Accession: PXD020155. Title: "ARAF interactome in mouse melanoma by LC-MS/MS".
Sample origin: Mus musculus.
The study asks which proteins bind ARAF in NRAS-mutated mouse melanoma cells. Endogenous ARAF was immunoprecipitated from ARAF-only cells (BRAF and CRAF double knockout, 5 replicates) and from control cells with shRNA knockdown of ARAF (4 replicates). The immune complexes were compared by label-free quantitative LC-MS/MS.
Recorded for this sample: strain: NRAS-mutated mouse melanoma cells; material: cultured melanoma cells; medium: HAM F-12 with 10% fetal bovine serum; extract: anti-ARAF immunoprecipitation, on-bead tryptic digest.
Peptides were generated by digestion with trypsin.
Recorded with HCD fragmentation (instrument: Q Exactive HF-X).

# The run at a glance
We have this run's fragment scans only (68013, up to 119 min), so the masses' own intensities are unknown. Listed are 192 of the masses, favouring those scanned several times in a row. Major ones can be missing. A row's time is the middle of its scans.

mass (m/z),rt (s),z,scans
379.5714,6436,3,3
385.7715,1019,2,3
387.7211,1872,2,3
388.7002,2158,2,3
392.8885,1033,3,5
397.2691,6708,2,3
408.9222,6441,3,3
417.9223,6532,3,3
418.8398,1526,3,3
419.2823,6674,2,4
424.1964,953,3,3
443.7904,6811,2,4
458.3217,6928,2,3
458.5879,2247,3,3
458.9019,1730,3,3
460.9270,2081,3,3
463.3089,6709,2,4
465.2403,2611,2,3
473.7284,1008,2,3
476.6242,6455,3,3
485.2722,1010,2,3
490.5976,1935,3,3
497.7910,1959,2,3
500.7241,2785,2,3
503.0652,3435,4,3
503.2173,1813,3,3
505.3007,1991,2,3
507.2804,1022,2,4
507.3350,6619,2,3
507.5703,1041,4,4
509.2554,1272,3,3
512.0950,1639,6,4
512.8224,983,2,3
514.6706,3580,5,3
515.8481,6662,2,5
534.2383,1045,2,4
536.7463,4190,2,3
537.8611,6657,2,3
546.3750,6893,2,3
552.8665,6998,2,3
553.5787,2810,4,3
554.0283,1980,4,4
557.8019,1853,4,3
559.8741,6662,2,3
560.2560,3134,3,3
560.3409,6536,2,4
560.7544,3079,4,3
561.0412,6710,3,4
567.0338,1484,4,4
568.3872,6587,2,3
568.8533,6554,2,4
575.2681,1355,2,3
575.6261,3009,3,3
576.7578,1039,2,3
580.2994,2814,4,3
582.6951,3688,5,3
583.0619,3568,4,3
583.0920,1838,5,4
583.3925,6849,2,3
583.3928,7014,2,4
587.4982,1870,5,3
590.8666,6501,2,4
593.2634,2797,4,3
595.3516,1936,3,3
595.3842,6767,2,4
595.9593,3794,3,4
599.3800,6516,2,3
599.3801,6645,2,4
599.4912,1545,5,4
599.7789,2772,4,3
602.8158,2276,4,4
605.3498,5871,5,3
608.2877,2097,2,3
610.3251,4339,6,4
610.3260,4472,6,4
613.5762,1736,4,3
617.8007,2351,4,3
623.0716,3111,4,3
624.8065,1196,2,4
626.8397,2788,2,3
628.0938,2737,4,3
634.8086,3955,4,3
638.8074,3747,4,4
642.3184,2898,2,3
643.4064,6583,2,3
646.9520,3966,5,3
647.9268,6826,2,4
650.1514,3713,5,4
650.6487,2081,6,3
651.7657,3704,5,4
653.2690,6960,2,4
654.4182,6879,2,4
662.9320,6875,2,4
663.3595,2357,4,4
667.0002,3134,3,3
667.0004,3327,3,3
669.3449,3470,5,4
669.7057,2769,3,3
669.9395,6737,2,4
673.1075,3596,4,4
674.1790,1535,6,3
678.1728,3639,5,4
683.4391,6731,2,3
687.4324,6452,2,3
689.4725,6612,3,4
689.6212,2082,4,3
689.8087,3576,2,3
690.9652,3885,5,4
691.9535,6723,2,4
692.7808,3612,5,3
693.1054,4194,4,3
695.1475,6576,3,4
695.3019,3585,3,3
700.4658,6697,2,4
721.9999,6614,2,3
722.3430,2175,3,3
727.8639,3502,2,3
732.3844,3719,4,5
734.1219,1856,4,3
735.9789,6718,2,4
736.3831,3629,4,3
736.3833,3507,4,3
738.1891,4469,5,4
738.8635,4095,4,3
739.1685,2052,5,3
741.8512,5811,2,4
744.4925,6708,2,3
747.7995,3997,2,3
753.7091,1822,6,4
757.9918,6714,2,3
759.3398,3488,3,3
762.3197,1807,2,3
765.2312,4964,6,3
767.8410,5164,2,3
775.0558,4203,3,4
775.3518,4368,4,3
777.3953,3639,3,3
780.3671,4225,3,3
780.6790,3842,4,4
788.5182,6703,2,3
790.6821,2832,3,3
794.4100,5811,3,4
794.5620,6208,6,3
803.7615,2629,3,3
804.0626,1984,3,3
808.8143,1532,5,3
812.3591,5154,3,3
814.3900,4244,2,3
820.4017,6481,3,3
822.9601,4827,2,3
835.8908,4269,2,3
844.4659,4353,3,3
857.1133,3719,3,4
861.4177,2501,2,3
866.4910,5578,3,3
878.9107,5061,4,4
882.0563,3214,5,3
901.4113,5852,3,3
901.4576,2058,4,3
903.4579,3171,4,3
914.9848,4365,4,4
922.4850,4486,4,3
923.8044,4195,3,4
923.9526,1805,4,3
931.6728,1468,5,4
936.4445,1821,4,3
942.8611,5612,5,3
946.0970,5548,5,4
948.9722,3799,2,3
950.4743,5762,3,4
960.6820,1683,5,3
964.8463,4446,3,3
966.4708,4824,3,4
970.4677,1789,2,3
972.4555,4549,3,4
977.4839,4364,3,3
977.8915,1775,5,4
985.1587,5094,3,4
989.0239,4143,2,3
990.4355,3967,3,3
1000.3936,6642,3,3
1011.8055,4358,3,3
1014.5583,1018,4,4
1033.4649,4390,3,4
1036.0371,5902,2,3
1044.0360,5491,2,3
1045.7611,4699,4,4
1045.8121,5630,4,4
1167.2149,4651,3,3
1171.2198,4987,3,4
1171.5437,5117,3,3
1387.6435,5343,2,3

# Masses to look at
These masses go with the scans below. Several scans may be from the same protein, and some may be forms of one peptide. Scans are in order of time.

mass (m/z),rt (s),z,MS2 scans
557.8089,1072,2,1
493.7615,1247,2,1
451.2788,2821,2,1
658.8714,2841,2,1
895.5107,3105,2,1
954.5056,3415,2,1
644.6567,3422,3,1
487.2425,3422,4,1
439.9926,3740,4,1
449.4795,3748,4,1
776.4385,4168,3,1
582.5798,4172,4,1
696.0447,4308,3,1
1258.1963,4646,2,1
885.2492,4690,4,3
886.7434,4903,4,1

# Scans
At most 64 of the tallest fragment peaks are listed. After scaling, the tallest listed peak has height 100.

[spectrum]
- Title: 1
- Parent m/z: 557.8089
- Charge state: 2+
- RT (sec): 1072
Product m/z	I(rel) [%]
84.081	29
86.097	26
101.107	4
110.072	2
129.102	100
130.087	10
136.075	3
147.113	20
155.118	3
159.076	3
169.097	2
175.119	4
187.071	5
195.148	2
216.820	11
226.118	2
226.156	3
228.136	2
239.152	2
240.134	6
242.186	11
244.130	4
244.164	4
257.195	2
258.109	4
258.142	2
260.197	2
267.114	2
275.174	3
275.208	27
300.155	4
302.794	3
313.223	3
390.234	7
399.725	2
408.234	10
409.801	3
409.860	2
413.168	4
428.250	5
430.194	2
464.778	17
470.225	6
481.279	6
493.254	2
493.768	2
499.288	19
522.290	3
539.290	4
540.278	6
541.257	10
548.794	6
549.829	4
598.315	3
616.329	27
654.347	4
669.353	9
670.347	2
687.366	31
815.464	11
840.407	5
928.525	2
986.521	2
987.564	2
Peak assignments:
- y1-H2O, 129.102
- y6, 687.366
- imm K-NH3, 84.081
- y5, 616.329
- y2, 275.208
- imm L/I, 86.097
- y1, 147.113
- b5, 499.288
- y8(2+), 464.778
- y7, 815.464
- internal-IK, 242.186
- y7(2+), 408.234
- y1-NH3, 130.087
- y6-H2O, 669.353
- y3, 390.234
- b5-H2O, 481.279
- internal-PEDK, 470.225
- b2, 187.071
- b4, 428.250
- b8, 840.407
- b3, 300.155
- internal-DK, 244.130
- internal-APED, 413.168
- imm K, 101.107
- internal-IKA, 313.223
- a2, 159.076
- y5-H2O, 598.315
- y9(2+), 522.290
- y2-H2O, 257.195
- internal-AP, 169.097
- y7-NH3(2+), 399.725
- y6-NH3, 670.347
Sequence: ADIKAPEDKK
Assignment confidence: 99%
Also possible: none
Protein: ATP synthase F(1) complex subunit gamma, mitochondrial (Atp5f1c, Q91VR2)

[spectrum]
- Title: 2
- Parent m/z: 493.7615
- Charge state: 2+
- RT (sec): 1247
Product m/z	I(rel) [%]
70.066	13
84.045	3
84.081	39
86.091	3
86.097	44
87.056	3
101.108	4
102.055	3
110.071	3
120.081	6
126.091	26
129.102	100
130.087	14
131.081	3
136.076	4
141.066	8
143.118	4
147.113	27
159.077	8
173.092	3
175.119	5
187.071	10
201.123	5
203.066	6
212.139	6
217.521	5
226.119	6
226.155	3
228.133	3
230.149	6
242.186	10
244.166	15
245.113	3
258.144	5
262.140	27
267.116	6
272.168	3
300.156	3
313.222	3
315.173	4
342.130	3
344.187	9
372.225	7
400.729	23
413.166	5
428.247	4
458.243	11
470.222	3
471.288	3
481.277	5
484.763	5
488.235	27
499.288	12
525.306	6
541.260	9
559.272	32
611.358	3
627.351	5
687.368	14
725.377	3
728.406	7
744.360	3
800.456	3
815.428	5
Relative to scan 1, the neutral mass is about 128.09 Da lighter. The peaks in common include scan 1's b2, b3, b4, b5 and y1. Moved by the same mass, divided by the ion's charge: that scan's y3 to 262.140 (y2 here), y5 to 488.235 (y4 here), y6 to 559.272 (y5 here), y7 to 687.368 (y6 here), y7(2+) to 344.187 (y6(2+) here).
Peak assignments:
- y1-H2O, 129.102
- imm L/I, 86.097
- imm K-NH3, 84.081
- y5, 559.272
- y4, 488.235
- y1, 147.113
- y2, 262.140
- y7(2+), 400.729
- y1-NH3, 130.087
- y6, 687.368
- imm P, 70.066
- b5, 499.288
- y8(2+), 458.243
- b2, 187.071
- internal-IK, 242.186
- y5-H2O, 541.260
- y6(2+), 344.187
- a2, 159.077
- internal-APED, 413.166
- b5-H2O, 481.277
- b4, 428.247
- imm K, 101.108
- internal-IKA, 313.222
- internal-PED, 342.130
- b3, 300.156
- imm E, 102.055
- imm E-H2O, 84.045
- y7, 800.456
- y2-NH3, 245.113
- b7, 725.377
- y4-H2O, 470.222
Sequence: ADIKAPEDK
Assignment confidence: 99%
Also possible: none
Protein: ATP synthase F(1) complex subunit gamma, mitochondrial (Atp5f1c, Q91VR2)

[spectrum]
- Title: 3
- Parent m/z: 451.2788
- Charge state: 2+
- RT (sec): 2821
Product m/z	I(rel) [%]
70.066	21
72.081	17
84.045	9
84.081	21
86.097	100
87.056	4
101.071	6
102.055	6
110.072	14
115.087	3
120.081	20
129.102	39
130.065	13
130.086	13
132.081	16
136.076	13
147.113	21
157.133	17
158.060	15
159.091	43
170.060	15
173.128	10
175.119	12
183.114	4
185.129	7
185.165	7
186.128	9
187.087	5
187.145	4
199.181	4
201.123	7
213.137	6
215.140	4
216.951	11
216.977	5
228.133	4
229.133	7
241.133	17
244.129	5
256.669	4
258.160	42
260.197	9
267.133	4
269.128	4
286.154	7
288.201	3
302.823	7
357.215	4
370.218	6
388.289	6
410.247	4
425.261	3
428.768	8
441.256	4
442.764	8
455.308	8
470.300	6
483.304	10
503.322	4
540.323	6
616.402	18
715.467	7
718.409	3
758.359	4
Peak assignments:
- imm L/I, 86.097
- imm W, 159.091
- a2, 258.160
- y1-H2O, 129.102
- y1, 147.113
- imm K-NH3, 84.081
- y5, 616.402
- imm V, 72.081
- y1-NH3, 130.086
- y2, 260.197
- parent-NH3(2+), 442.764
- b2, 286.154
- y6, 715.467
- y3, 388.289
- internal-LDKL, 470.300
- internal-LDK, 357.215
- y4, 503.322
Sequence: WVLDKLK
Assignment confidence: 95%
Also possible: none
Protein: Elongation factor 1-alpha 1 (Eef1a1, P10126) (or a close relative)

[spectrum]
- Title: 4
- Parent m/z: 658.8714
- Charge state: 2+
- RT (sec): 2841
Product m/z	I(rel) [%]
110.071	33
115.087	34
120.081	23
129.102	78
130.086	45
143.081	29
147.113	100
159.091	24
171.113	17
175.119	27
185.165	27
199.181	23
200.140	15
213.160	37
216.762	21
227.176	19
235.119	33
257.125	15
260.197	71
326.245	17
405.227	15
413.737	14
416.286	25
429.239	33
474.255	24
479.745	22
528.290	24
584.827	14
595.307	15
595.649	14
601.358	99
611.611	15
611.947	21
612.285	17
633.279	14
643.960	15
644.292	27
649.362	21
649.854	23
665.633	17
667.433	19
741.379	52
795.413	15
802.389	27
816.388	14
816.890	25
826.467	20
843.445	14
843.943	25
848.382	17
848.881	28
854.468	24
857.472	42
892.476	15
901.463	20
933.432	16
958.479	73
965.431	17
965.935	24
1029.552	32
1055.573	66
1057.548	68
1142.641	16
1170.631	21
Peak assignments:
- y1, 147.113
- y11(2+), 601.358
- y1-H2O, 129.102
- b9, 958.479
- y2, 260.197
- b10, 1057.548
- y1-NH3, 130.086
- a10, 1029.552
- b7, 802.389
- y4, 416.286
- b9(2+), 479.745
- b11, 1170.631
- b8, 901.463
- a11, 1142.641
Sequence: DMRQTVAVGVIK
Assignment confidence: 99%
Also possible: none
Protein: Elongation factor 1-alpha 1 (Eef1a1, P10126) (or a close relative)
Apparently also in the isolation window: AANSSEFTLPTPSKAPTEK [z=3] - b2 143.081, b3 257.125, y4 474.255, y8 857.472, y10 1055.573

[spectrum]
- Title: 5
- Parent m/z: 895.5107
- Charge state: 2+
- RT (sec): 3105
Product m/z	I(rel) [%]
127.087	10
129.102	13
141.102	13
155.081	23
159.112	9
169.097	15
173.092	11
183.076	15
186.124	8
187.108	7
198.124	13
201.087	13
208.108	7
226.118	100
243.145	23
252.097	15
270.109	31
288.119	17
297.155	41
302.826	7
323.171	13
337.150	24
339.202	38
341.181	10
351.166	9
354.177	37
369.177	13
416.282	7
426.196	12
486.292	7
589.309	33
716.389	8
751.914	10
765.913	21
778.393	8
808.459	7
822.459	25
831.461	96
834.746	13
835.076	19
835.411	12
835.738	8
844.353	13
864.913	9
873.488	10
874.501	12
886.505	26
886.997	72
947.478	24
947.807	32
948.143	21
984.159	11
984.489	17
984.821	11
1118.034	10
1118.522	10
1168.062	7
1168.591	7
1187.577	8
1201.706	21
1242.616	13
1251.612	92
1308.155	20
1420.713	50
Peak assignments:
- parent-NH3(2+), 886.997
- b5, 589.309
- parent-H2O(2+), 886.505
- b15(2+), 822.459
- y11, 1201.706
- b14(2+), 765.913
- y1-H2O, 129.102
- b13(2+), 716.389
- b10-NH3, 1187.577
- y4, 416.282
Sequence: FAVRDMRQTVAVGVIK
Assignment confidence: 90%
Also possible: none
Protein: Elongation factor 1-alpha 1 (Eef1a1, P10126) (or a close relative)

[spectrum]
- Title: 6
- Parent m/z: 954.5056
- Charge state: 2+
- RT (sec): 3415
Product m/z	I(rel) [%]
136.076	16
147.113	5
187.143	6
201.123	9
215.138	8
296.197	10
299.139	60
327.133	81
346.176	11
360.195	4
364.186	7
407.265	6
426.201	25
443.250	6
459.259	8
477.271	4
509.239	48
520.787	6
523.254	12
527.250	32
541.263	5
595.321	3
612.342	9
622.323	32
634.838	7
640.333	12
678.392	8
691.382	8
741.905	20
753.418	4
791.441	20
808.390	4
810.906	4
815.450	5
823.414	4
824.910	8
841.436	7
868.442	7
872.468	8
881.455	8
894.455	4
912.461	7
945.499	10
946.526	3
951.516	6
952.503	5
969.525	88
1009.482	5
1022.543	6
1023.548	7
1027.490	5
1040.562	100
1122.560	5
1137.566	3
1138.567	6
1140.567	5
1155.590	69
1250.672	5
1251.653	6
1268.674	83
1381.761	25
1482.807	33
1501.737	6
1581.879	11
Peak assignments:
- y9, 1040.562
- y8, 969.525
- y11, 1268.674
- b2, 327.133
- y10, 1155.590
- a2, 299.139
- b4-H2O, 509.239
- y13, 1482.807
- b4, 527.250
- b5-H2O, 622.323
- y12, 1381.761
- b3, 426.201
- y14(2+), 791.441
- y13(2+), 741.905
- imm Y, 136.076
- b5, 640.333
- y14, 1581.879
- internal-YVT-H2O, 346.176
- parent-H2O(2+), 945.499
- a5, 612.342
- internal-VT, 201.123
- internal-TI, 215.138
- b14(2+), 824.910
- y12(2+), 691.382
- y5, 678.392
- y7, 872.468
- b15(2+), 881.455
- internal-YVT, 364.186
- y11(2+), 634.838
- y9-H2O iso1, 1023.548
- b7, 868.442
- y3, 407.265
- y10-NH3, 1138.567
- y9(2+), 520.787
- b13, 1501.737
- internal-TI-CO, 187.143
- y11-NH3, 1251.653
- internal-TIID, 443.250
- y9-H2O, 1022.543
- y8-H2O, 951.516
- y1, 147.113
- y6, 815.450
- y8-NH3, 952.503
- y11-H2O, 1250.672
- internal-YVTI, 477.271
- b6, 753.418
Sequence: YYVTIIDAPGHRDFIK
Assignment confidence: 99%
Also possible: none
Protein: Elongation factor 1-alpha 1 (Eef1a1, P10126)

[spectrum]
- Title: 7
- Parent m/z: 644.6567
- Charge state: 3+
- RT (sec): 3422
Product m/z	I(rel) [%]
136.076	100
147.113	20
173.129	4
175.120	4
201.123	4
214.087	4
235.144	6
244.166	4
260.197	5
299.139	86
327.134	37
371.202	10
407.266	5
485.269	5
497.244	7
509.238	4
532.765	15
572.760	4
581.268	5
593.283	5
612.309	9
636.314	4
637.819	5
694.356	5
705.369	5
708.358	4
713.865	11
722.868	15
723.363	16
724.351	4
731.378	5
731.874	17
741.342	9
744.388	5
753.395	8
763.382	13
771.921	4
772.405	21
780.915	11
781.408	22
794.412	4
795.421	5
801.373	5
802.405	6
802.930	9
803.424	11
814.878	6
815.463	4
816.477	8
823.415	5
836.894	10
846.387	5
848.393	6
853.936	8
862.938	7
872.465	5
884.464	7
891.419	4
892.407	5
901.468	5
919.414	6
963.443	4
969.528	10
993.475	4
Compared with scan 6, this peptide measures about 23.95 Da heavier. Shared peaks include scan 6's b2, y1, y3, y6, y7 and y8. Moved by the same mass, divided by the ion's charge: scan 6's b7 to 892.407, b14(2+) to 836.894, y14(2+) to 803.424.
Peak assignments:
- imm Y, 136.076
- a2, 299.139
- b2, 327.134
- y1, 147.113
- y14(2+), 803.424
- y8, 969.528
- b14(2+), 836.894
- y2, 260.197
- y10-H2O(2+), 581.268
- y7, 872.465
- y12-H2O(2+), 694.356
- y3, 407.266
- b7, 892.407
- y11-H2O(2+), 637.819
- y8(2+), 485.269
- b4-H2O, 509.238
- b8, 963.443
- internal-VT-CO, 173.129
- y6, 815.463
- internal-VT, 201.123
- y14-H2O(2+), 794.412
Sequence: YYVTIIDAPGHRDFIK and an aluminium ion in place of three protons (+23.958 Da), position not fixed by the fragments
Assignment confidence: 90%
Also possible: none
Protein: Elongation factor 1-alpha 1 (Eef1a1, P10126)

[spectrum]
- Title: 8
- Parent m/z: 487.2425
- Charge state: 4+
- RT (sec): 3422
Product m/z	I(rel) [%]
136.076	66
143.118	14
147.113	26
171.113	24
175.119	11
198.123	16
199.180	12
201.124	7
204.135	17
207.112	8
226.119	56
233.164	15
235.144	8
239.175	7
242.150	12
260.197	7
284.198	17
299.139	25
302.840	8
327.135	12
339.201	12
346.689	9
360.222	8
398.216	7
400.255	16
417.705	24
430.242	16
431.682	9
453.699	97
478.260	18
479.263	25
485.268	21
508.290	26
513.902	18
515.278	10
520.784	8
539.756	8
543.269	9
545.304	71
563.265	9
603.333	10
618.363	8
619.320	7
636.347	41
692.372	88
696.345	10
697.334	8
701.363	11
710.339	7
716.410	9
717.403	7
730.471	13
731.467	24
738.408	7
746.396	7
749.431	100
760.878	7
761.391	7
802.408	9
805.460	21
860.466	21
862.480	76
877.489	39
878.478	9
Peak assignments:
- imm Y, 136.076
- y1, 147.113
- a2, 299.139
- y8(2+), 485.268
- b13(3+), 513.902
- y3(2+), 204.135
- b2, 327.135
- y9(2+), 520.784
- y13(2+), 760.878
- y2, 260.197
Sequence: YYVTIIDAPGHRDFIK plus a calcium ion in place of two protons (+37.947 Da), site not determined
Assignment confidence: 40%
Also possible: none
Protein: Elongation factor 1-alpha 1 (Eef1a1, P10126), if the peptide is right

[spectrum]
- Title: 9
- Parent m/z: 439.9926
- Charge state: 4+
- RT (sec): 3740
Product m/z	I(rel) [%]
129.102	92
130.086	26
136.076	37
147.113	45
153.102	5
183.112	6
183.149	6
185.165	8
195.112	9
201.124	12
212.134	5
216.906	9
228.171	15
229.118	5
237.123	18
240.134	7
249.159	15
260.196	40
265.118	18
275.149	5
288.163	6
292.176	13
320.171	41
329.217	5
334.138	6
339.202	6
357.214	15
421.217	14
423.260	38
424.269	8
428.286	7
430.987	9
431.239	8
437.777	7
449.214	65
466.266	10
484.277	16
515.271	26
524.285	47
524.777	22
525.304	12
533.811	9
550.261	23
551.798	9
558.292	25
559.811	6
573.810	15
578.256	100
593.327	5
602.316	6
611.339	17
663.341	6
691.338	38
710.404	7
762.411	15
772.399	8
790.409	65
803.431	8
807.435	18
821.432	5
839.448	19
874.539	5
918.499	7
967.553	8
Peak assignments:
- b4, 578.256
- y1-H2O, 129.102
- b3, 449.214
- b6, 790.409
- y1, 147.113
- b2, 320.171
- y2, 260.196
- b5, 691.338
- y3, 423.260
- imm Y, 136.076
- y1-NH3, 130.086
- b8-H2O(2+), 515.271
- a4, 550.261
- y7, 839.448
- internal-TY, 265.118
- internal-TY-CO, 237.123
- y5, 611.339
- y8(2+), 484.277
- internal-VK, 228.171
- internal-VKE, 357.214
- a6, 762.411
- b9(2+), 573.810
- a3, 421.217
- a2, 292.176
- internal-EV-CO, 201.124
- y9(2+), 533.811
- y8, 967.553
- b6-H2O, 772.399
- b7, 918.499
- y6, 710.404
- internal-VKE-H2O, 339.202
- a5, 663.341
- y7-H2O, 821.432
- y3(2+), 212.134
- internal-EV, 229.118
- y5-H2O, 593.327
Sequence: RYEEIVKEVSTYIK
Assignment confidence: 99%
Also possible: none
Protein: Elongation factor 1-alpha 1 (Eef1a1, P10126)

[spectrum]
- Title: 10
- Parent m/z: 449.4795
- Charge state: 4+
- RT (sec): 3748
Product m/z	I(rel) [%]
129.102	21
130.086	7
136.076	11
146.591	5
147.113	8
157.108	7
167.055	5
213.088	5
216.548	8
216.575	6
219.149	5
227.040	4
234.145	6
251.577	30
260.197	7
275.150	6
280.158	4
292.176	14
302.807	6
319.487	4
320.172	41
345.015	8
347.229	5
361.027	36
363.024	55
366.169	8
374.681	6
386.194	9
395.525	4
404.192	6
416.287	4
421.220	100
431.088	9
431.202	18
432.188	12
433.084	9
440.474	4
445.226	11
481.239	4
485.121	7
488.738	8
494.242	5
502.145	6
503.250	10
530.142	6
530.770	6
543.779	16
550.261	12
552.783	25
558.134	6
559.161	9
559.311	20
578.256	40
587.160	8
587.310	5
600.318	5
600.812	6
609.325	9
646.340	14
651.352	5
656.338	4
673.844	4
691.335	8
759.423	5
Relative to scan 9, the neutral mass is about 37.95 Da heavier. Shared peaks include that scan's b2, b4, b5, y1 and y2. Shifted by that mass, divided by the ion's charge: that scan's y8(2+) to 503.250, y9(2+) to 552.783.
Peak assignments:
- a3, 421.220
- b2, 320.172
- b4, 578.256
- y9(2+), 552.783
- y1-H2O, 129.102
- b3-H2O, 431.202
- y9-H2O(2+), 543.779
- a2, 292.176
- b13(3+), 550.261
- b3-NH3, 432.188
- parent-NH3(4+), 445.226
- imm Y, 136.076
- y8(2+), 503.250
- y10(2+), 609.325
- y1, 147.113
- b5, 691.335
- y2, 260.197
- y1-NH3, 130.086
- y10-NH3(2+), 600.812
- y10-H2O(2+), 600.318
- y8-H2O(2+), 494.242
- b9(3+), 395.525
- y11(2+), 673.844
Sequence: RYEEIVKEVSTYIK, carrying a calcium ion in place of two protons (+37.947 Da) at an undetermined site
Assignment confidence: 90%
Also possible: none
Protein: Elongation factor 1-alpha 1 (Eef1a1, P10126)

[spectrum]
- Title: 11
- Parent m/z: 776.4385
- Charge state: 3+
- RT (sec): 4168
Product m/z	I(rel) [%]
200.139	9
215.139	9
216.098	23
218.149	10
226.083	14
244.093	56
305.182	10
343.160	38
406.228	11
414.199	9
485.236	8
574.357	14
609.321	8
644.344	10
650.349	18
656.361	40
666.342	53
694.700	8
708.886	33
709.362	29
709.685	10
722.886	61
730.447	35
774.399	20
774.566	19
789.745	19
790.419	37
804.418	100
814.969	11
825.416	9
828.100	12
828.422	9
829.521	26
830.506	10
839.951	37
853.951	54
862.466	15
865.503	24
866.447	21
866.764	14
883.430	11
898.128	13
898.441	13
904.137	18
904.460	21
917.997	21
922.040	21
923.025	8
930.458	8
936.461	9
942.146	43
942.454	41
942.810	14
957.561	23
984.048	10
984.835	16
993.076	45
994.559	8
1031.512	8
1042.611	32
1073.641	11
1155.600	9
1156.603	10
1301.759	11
Peak assignments:
- b2, 244.093
- y20(2+), 993.076
- b3, 343.160
- y7, 730.447
- y21(2+), 1042.611
- y8, 829.521
- y17(2+), 865.503
- y19(2+), 957.561
- a2, 216.098
- y18(2+), 922.040
- b2-H2O, 226.083
- y5, 574.357
- y12, 1301.759
- y16(2+), 814.969
- y10, 1073.641
- b12 iso1, 1156.603
- b12, 1155.600
- b4, 414.199
- b5, 485.236
Sequence: NEVAALTAAGKEVMIVGVGEKIK
Assignment confidence: 99%
Also possible: none
Protein: ATP synthase F(1) complex subunit gamma, mitochondrial (Atp5f1c, Q91VR2)

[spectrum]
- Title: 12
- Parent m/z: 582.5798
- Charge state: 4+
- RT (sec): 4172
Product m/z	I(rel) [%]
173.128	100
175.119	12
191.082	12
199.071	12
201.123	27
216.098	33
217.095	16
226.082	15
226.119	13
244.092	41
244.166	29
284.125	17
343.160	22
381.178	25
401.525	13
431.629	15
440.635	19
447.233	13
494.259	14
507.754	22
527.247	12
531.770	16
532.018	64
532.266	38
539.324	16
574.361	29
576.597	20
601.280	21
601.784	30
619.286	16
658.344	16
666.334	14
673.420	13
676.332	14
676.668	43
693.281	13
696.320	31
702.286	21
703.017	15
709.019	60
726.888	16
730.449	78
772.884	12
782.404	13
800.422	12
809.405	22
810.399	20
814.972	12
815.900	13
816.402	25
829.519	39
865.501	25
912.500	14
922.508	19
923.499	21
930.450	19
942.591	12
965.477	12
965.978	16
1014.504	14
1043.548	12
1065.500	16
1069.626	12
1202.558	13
The same neutral mass as scan 11, at another charge and at about the same time. Recurring here: that scan's b2, b3, y5, y7, y8, y16(2+) and y17(2+).
Peak assignments:
- y7, 730.449
- b2, 244.092
- y8, 829.519
- a2, 216.098
- y5, 574.361
- y17(2+), 865.501
- b3, 343.160
- b2-H2O, 226.082
- y6, 673.420
- y9, 942.591
- y16(2+), 814.972
Sequence: NEVAALTAAGKEVMIVGVGEKIK
Assignment confidence: 90%
Also possible: none
Protein: ATP synthase F(1) complex subunit gamma, mitochondrial (Atp5f1c, Q91VR2)

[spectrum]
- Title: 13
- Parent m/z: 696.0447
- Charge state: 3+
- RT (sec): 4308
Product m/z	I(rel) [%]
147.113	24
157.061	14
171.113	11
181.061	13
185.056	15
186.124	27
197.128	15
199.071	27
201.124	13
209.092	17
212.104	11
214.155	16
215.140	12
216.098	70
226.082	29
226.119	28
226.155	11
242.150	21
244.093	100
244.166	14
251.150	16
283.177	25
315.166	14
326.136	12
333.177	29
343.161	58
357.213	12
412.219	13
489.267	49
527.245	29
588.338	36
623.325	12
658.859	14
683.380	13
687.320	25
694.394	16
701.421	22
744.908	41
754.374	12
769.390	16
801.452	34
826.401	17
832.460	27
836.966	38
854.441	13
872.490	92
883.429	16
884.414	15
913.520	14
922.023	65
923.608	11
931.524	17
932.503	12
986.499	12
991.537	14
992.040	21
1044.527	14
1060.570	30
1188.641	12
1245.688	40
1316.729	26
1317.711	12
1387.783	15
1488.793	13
Relative to scan 12, the neutral mass is about 241.18 Da lighter. Shared peaks include that scan's b2 and b3. Moved by the same mass, divided by the ion's charge: scan 12's y5 to 333.177 (y3 here), y7 to 489.267 (y5 here), y8 to 588.338 (y6 here), y9 to 701.421 (y7 here), y17(2+) to 744.908 (y15(2+) here).
Peak assignments:
- b2, 244.093
- y18(2+), 872.490
- a2, 216.098
- y19(2+), 922.023
- b3, 343.161
- y5, 489.267
- y15(2+), 744.908
- y12, 1245.688
- y17(2+), 836.966
- y6, 588.338
- y16(2+), 801.452
- y10, 1060.570
- y3, 333.177
- b2-H2O, 226.082
- internal-GK, 186.124
- y8, 832.460
- y13, 1316.729
- y1, 147.113
- y7, 701.421
- internal-VAA, 242.150
- y9, 931.524
- internal-LT-H2O, 197.128
- y9-H2O, 913.520
- a3, 315.166
- y13(2+), 658.859
- internal-KEV, 357.213
- internal-LT, 215.140
- b3-NH3, 326.136
- internal-VA, 171.113
Sequence: NEVAALTAAGKEVMIVGVGEK
Assignment confidence: 99%
Also possible: none
Protein: ATP synthase F(1) complex subunit gamma, mitochondrial (Atp5f1c, Q91VR2)

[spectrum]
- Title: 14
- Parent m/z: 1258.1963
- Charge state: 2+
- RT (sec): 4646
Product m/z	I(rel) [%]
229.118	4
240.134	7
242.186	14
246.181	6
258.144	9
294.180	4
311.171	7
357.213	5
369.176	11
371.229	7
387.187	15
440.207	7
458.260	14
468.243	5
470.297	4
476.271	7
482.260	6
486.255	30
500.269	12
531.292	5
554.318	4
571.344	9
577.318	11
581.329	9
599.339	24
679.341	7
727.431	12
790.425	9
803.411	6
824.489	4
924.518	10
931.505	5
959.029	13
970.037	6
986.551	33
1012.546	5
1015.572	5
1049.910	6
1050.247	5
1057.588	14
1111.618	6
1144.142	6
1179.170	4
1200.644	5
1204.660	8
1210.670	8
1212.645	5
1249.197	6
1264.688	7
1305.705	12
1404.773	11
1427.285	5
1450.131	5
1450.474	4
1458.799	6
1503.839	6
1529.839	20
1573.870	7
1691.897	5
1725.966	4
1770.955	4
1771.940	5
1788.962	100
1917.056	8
Peak assignments:
- y17, 1788.962
- y9, 986.551
- b5, 486.255
- b6, 599.339
- b15, 1529.839
- b4, 387.187
- y4-H2O, 458.260
- y10, 1057.588
- internal-LK, 242.186
- y18(2+), 959.029
- y12, 1305.705
- b7, 727.431
- y5, 577.318
- b4-H2O, 369.176
- y13, 1404.773
- internal-TGV, 258.144
- b6-H2O, 581.329
- a6, 571.344
- y7, 790.425
- y18, 1917.056
- y11, 1204.660
- internal-TGVL, 371.229
- internal-TGV-H2O, 240.134
- internal-PVN, 311.171
- y4, 476.271
- y2, 246.181
- b19(2+), 970.037
- y14, 1503.839
- b11, 1111.618
- y22(2+), 1144.142
- parent-H2O(2+), 1249.197
- b14, 1458.799
- b5-H2O, 468.243
- y3-H2O, 357.213
- y19(2+), 1015.572
- y17-NH3, 1771.940
- b10, 1012.546
- y16, 1691.897
- b17, 1725.966
- b2, 229.118
- y17-H2O, 1770.955
- b8, 824.489
Sequence: VETGVLKPGMVVTFAPVNVTTEVK
Assignment confidence: 99%
Also possible: none
Protein: Elongation factor 1-alpha 1 (Eef1a1, P10126)

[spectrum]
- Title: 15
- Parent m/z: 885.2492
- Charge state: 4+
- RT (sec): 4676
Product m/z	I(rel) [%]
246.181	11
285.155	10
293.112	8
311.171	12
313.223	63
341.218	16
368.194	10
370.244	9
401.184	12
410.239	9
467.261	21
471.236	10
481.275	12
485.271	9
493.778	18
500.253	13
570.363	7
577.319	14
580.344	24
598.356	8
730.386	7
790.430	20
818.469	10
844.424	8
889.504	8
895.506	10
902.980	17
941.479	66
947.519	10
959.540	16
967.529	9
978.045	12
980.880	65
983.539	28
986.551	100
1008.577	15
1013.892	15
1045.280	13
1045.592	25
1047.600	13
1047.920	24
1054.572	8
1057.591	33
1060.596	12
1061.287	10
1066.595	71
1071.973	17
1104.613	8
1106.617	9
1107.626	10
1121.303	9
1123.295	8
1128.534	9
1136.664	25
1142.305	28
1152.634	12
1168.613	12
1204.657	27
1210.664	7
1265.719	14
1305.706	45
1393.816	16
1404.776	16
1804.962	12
Compared with scan 14, the neutral mass is about 1022.59 Da heavier. Recurring here: that scan's y2, y5, y7, y9, y10, y11, y12 and y13.
Peak assignments:
- y9, 986.551
- y31(3+), 1066.595
- y28(3+), 980.880
- a4, 313.223
- y12, 1305.706
- y10, 1057.591
- y34(3+), 1142.305
- y11, 1204.657
- b7-H2O, 580.344
- y7, 790.430
- y9(2+), 493.778
- y17(2+), 902.980
- b4, 341.218
- y13, 1404.776
- y29(3+), 1013.892
- y5, 577.319
- internal-PGM[Oxidation]VV, 500.253
- internal-PVN, 311.171
- b6-H2O, 481.275
- y17, 1804.962
- internal-PGM[Oxidation]V, 401.184
- y2, 246.181
- internal-GGIG, 285.155
- y9-NH3(2+), 485.271
- internal-PVNV, 410.239
- b7, 598.356
- y33(3+), 1123.295
- y8, 889.504
- a7, 570.363
Sequence: IGGIGTVPVGRVETGVLKPGM[Oxidation]VVTFAPVNVTTEVK
Assignment confidence: 90%
Also possible: none
Protein: Elongation factor 1-alpha 1 (Eef1a1, P10126)

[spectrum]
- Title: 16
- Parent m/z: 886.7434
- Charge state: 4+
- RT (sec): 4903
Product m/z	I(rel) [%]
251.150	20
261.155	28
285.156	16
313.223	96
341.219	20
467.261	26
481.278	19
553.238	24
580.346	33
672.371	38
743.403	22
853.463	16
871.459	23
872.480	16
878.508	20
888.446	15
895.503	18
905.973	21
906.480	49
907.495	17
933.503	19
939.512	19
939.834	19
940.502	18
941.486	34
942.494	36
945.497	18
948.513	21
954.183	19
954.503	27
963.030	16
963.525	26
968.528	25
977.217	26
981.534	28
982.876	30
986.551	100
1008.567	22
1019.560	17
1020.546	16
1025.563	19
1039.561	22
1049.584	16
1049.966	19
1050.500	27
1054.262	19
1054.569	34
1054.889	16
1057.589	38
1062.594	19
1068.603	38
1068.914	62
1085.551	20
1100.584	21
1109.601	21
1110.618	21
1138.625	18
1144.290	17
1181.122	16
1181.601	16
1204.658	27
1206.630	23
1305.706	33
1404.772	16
Peak assignments:
- y9, 986.551
- a4, 313.223
- y10, 1057.589
- y12, 1305.706
- b7-H2O, 580.346
- y28(3+), 982.876
- y11, 1204.658
- b18(2+), 878.508
- b4, 341.219
- b6-H2O, 481.278
- y34(3+), 1144.290
- y30(3+), 1049.584
- y8-NH3, 872.480
- internal-GGIG, 285.156
- y13, 1404.772
Sequence: IGGIGTVPVGRVETGVLKPGMVVTFAPVNVTTEVK with a sodium ion in place of a proton (+21.982 Da) (unlocalised)
Assignment confidence: 40%
Also possible: none
Protein: Elongation factor 1-alpha 1 (Eef1a1, P10126), if the peptide is right

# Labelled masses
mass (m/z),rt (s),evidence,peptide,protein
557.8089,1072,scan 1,ADIKAPEDKK,Atp5f1c
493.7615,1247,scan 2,ADIKAPEDK,Atp5f1c
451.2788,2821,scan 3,WVLDKLK,Eef1a1 (or a close relative)
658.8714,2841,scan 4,DMRQTVAVGVIK,Eef1a1 (or a close relative)
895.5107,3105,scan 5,FAVRDMRQTVAVGVIK,Eef1a1 (or a close relative)
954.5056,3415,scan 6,YYVTIIDAPGHRDFIK,Eef1a1
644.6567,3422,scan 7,"YYVTIIDAPGHRDFIK plus an aluminium ion in place of three protons (+23.958 Da), site not determined",Eef1a1
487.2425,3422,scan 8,"YYVTIIDAPGHRDFIK plus a calcium ion in place of two protons (+37.947 Da), site not determined (only a guess)","Eef1a1, if the peptide is right"
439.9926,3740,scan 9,RYEEIVKEVSTYIK,Eef1a1
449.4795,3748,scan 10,RYEEIVKEVSTYIK + a calcium ion in place of two protons (+37.947 Da) (site open),Eef1a1
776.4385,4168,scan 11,NEVAALTAAGKEVMIVGVGEKIK,Atp5f1c
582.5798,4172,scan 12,NEVAALTAAGKEVMIVGVGEKIK,Atp5f1c
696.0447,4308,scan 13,NEVAALTAAGKEVMIVGVGEK,Atp5f1c
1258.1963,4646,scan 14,VETGVLKPGMVVTFAPVNVTTEVK,Eef1a1
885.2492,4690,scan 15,IGGIGTVPVGRVETGVLKPGM[Oxidation]VVTFAPVNVTTEVK,Eef1a1
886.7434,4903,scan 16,IGGIGTVPVGRVETGVLKPGMVVTFAPVNVTTEVK with a sodium ion in place of a proton (+21.982 Da) (unlocalised) (only a guess),"Eef1a1, if the peptide is right"

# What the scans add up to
- Scans 1, 2, 11, 12 and 13: 4 peptides of ATP synthase F(1) complex subunit gamma, mitochondrial (Atp5f1c, Q91VR2). These scans cover residues 80-89 and 116-138 of its 298 residues.
- Scans 3, 4, 5, 6, 7, 9, 10, 14 and 15: 7 peptides of Elongation factor 1-alpha 1 (Eef1a1, P10126). These scans cover residues 58-64, 85-100, 166-179, 256-290 and 424-439 of its 462 residues. 3 of the peptides could also come from a close relative. Scans 8 and 16 may belong here too.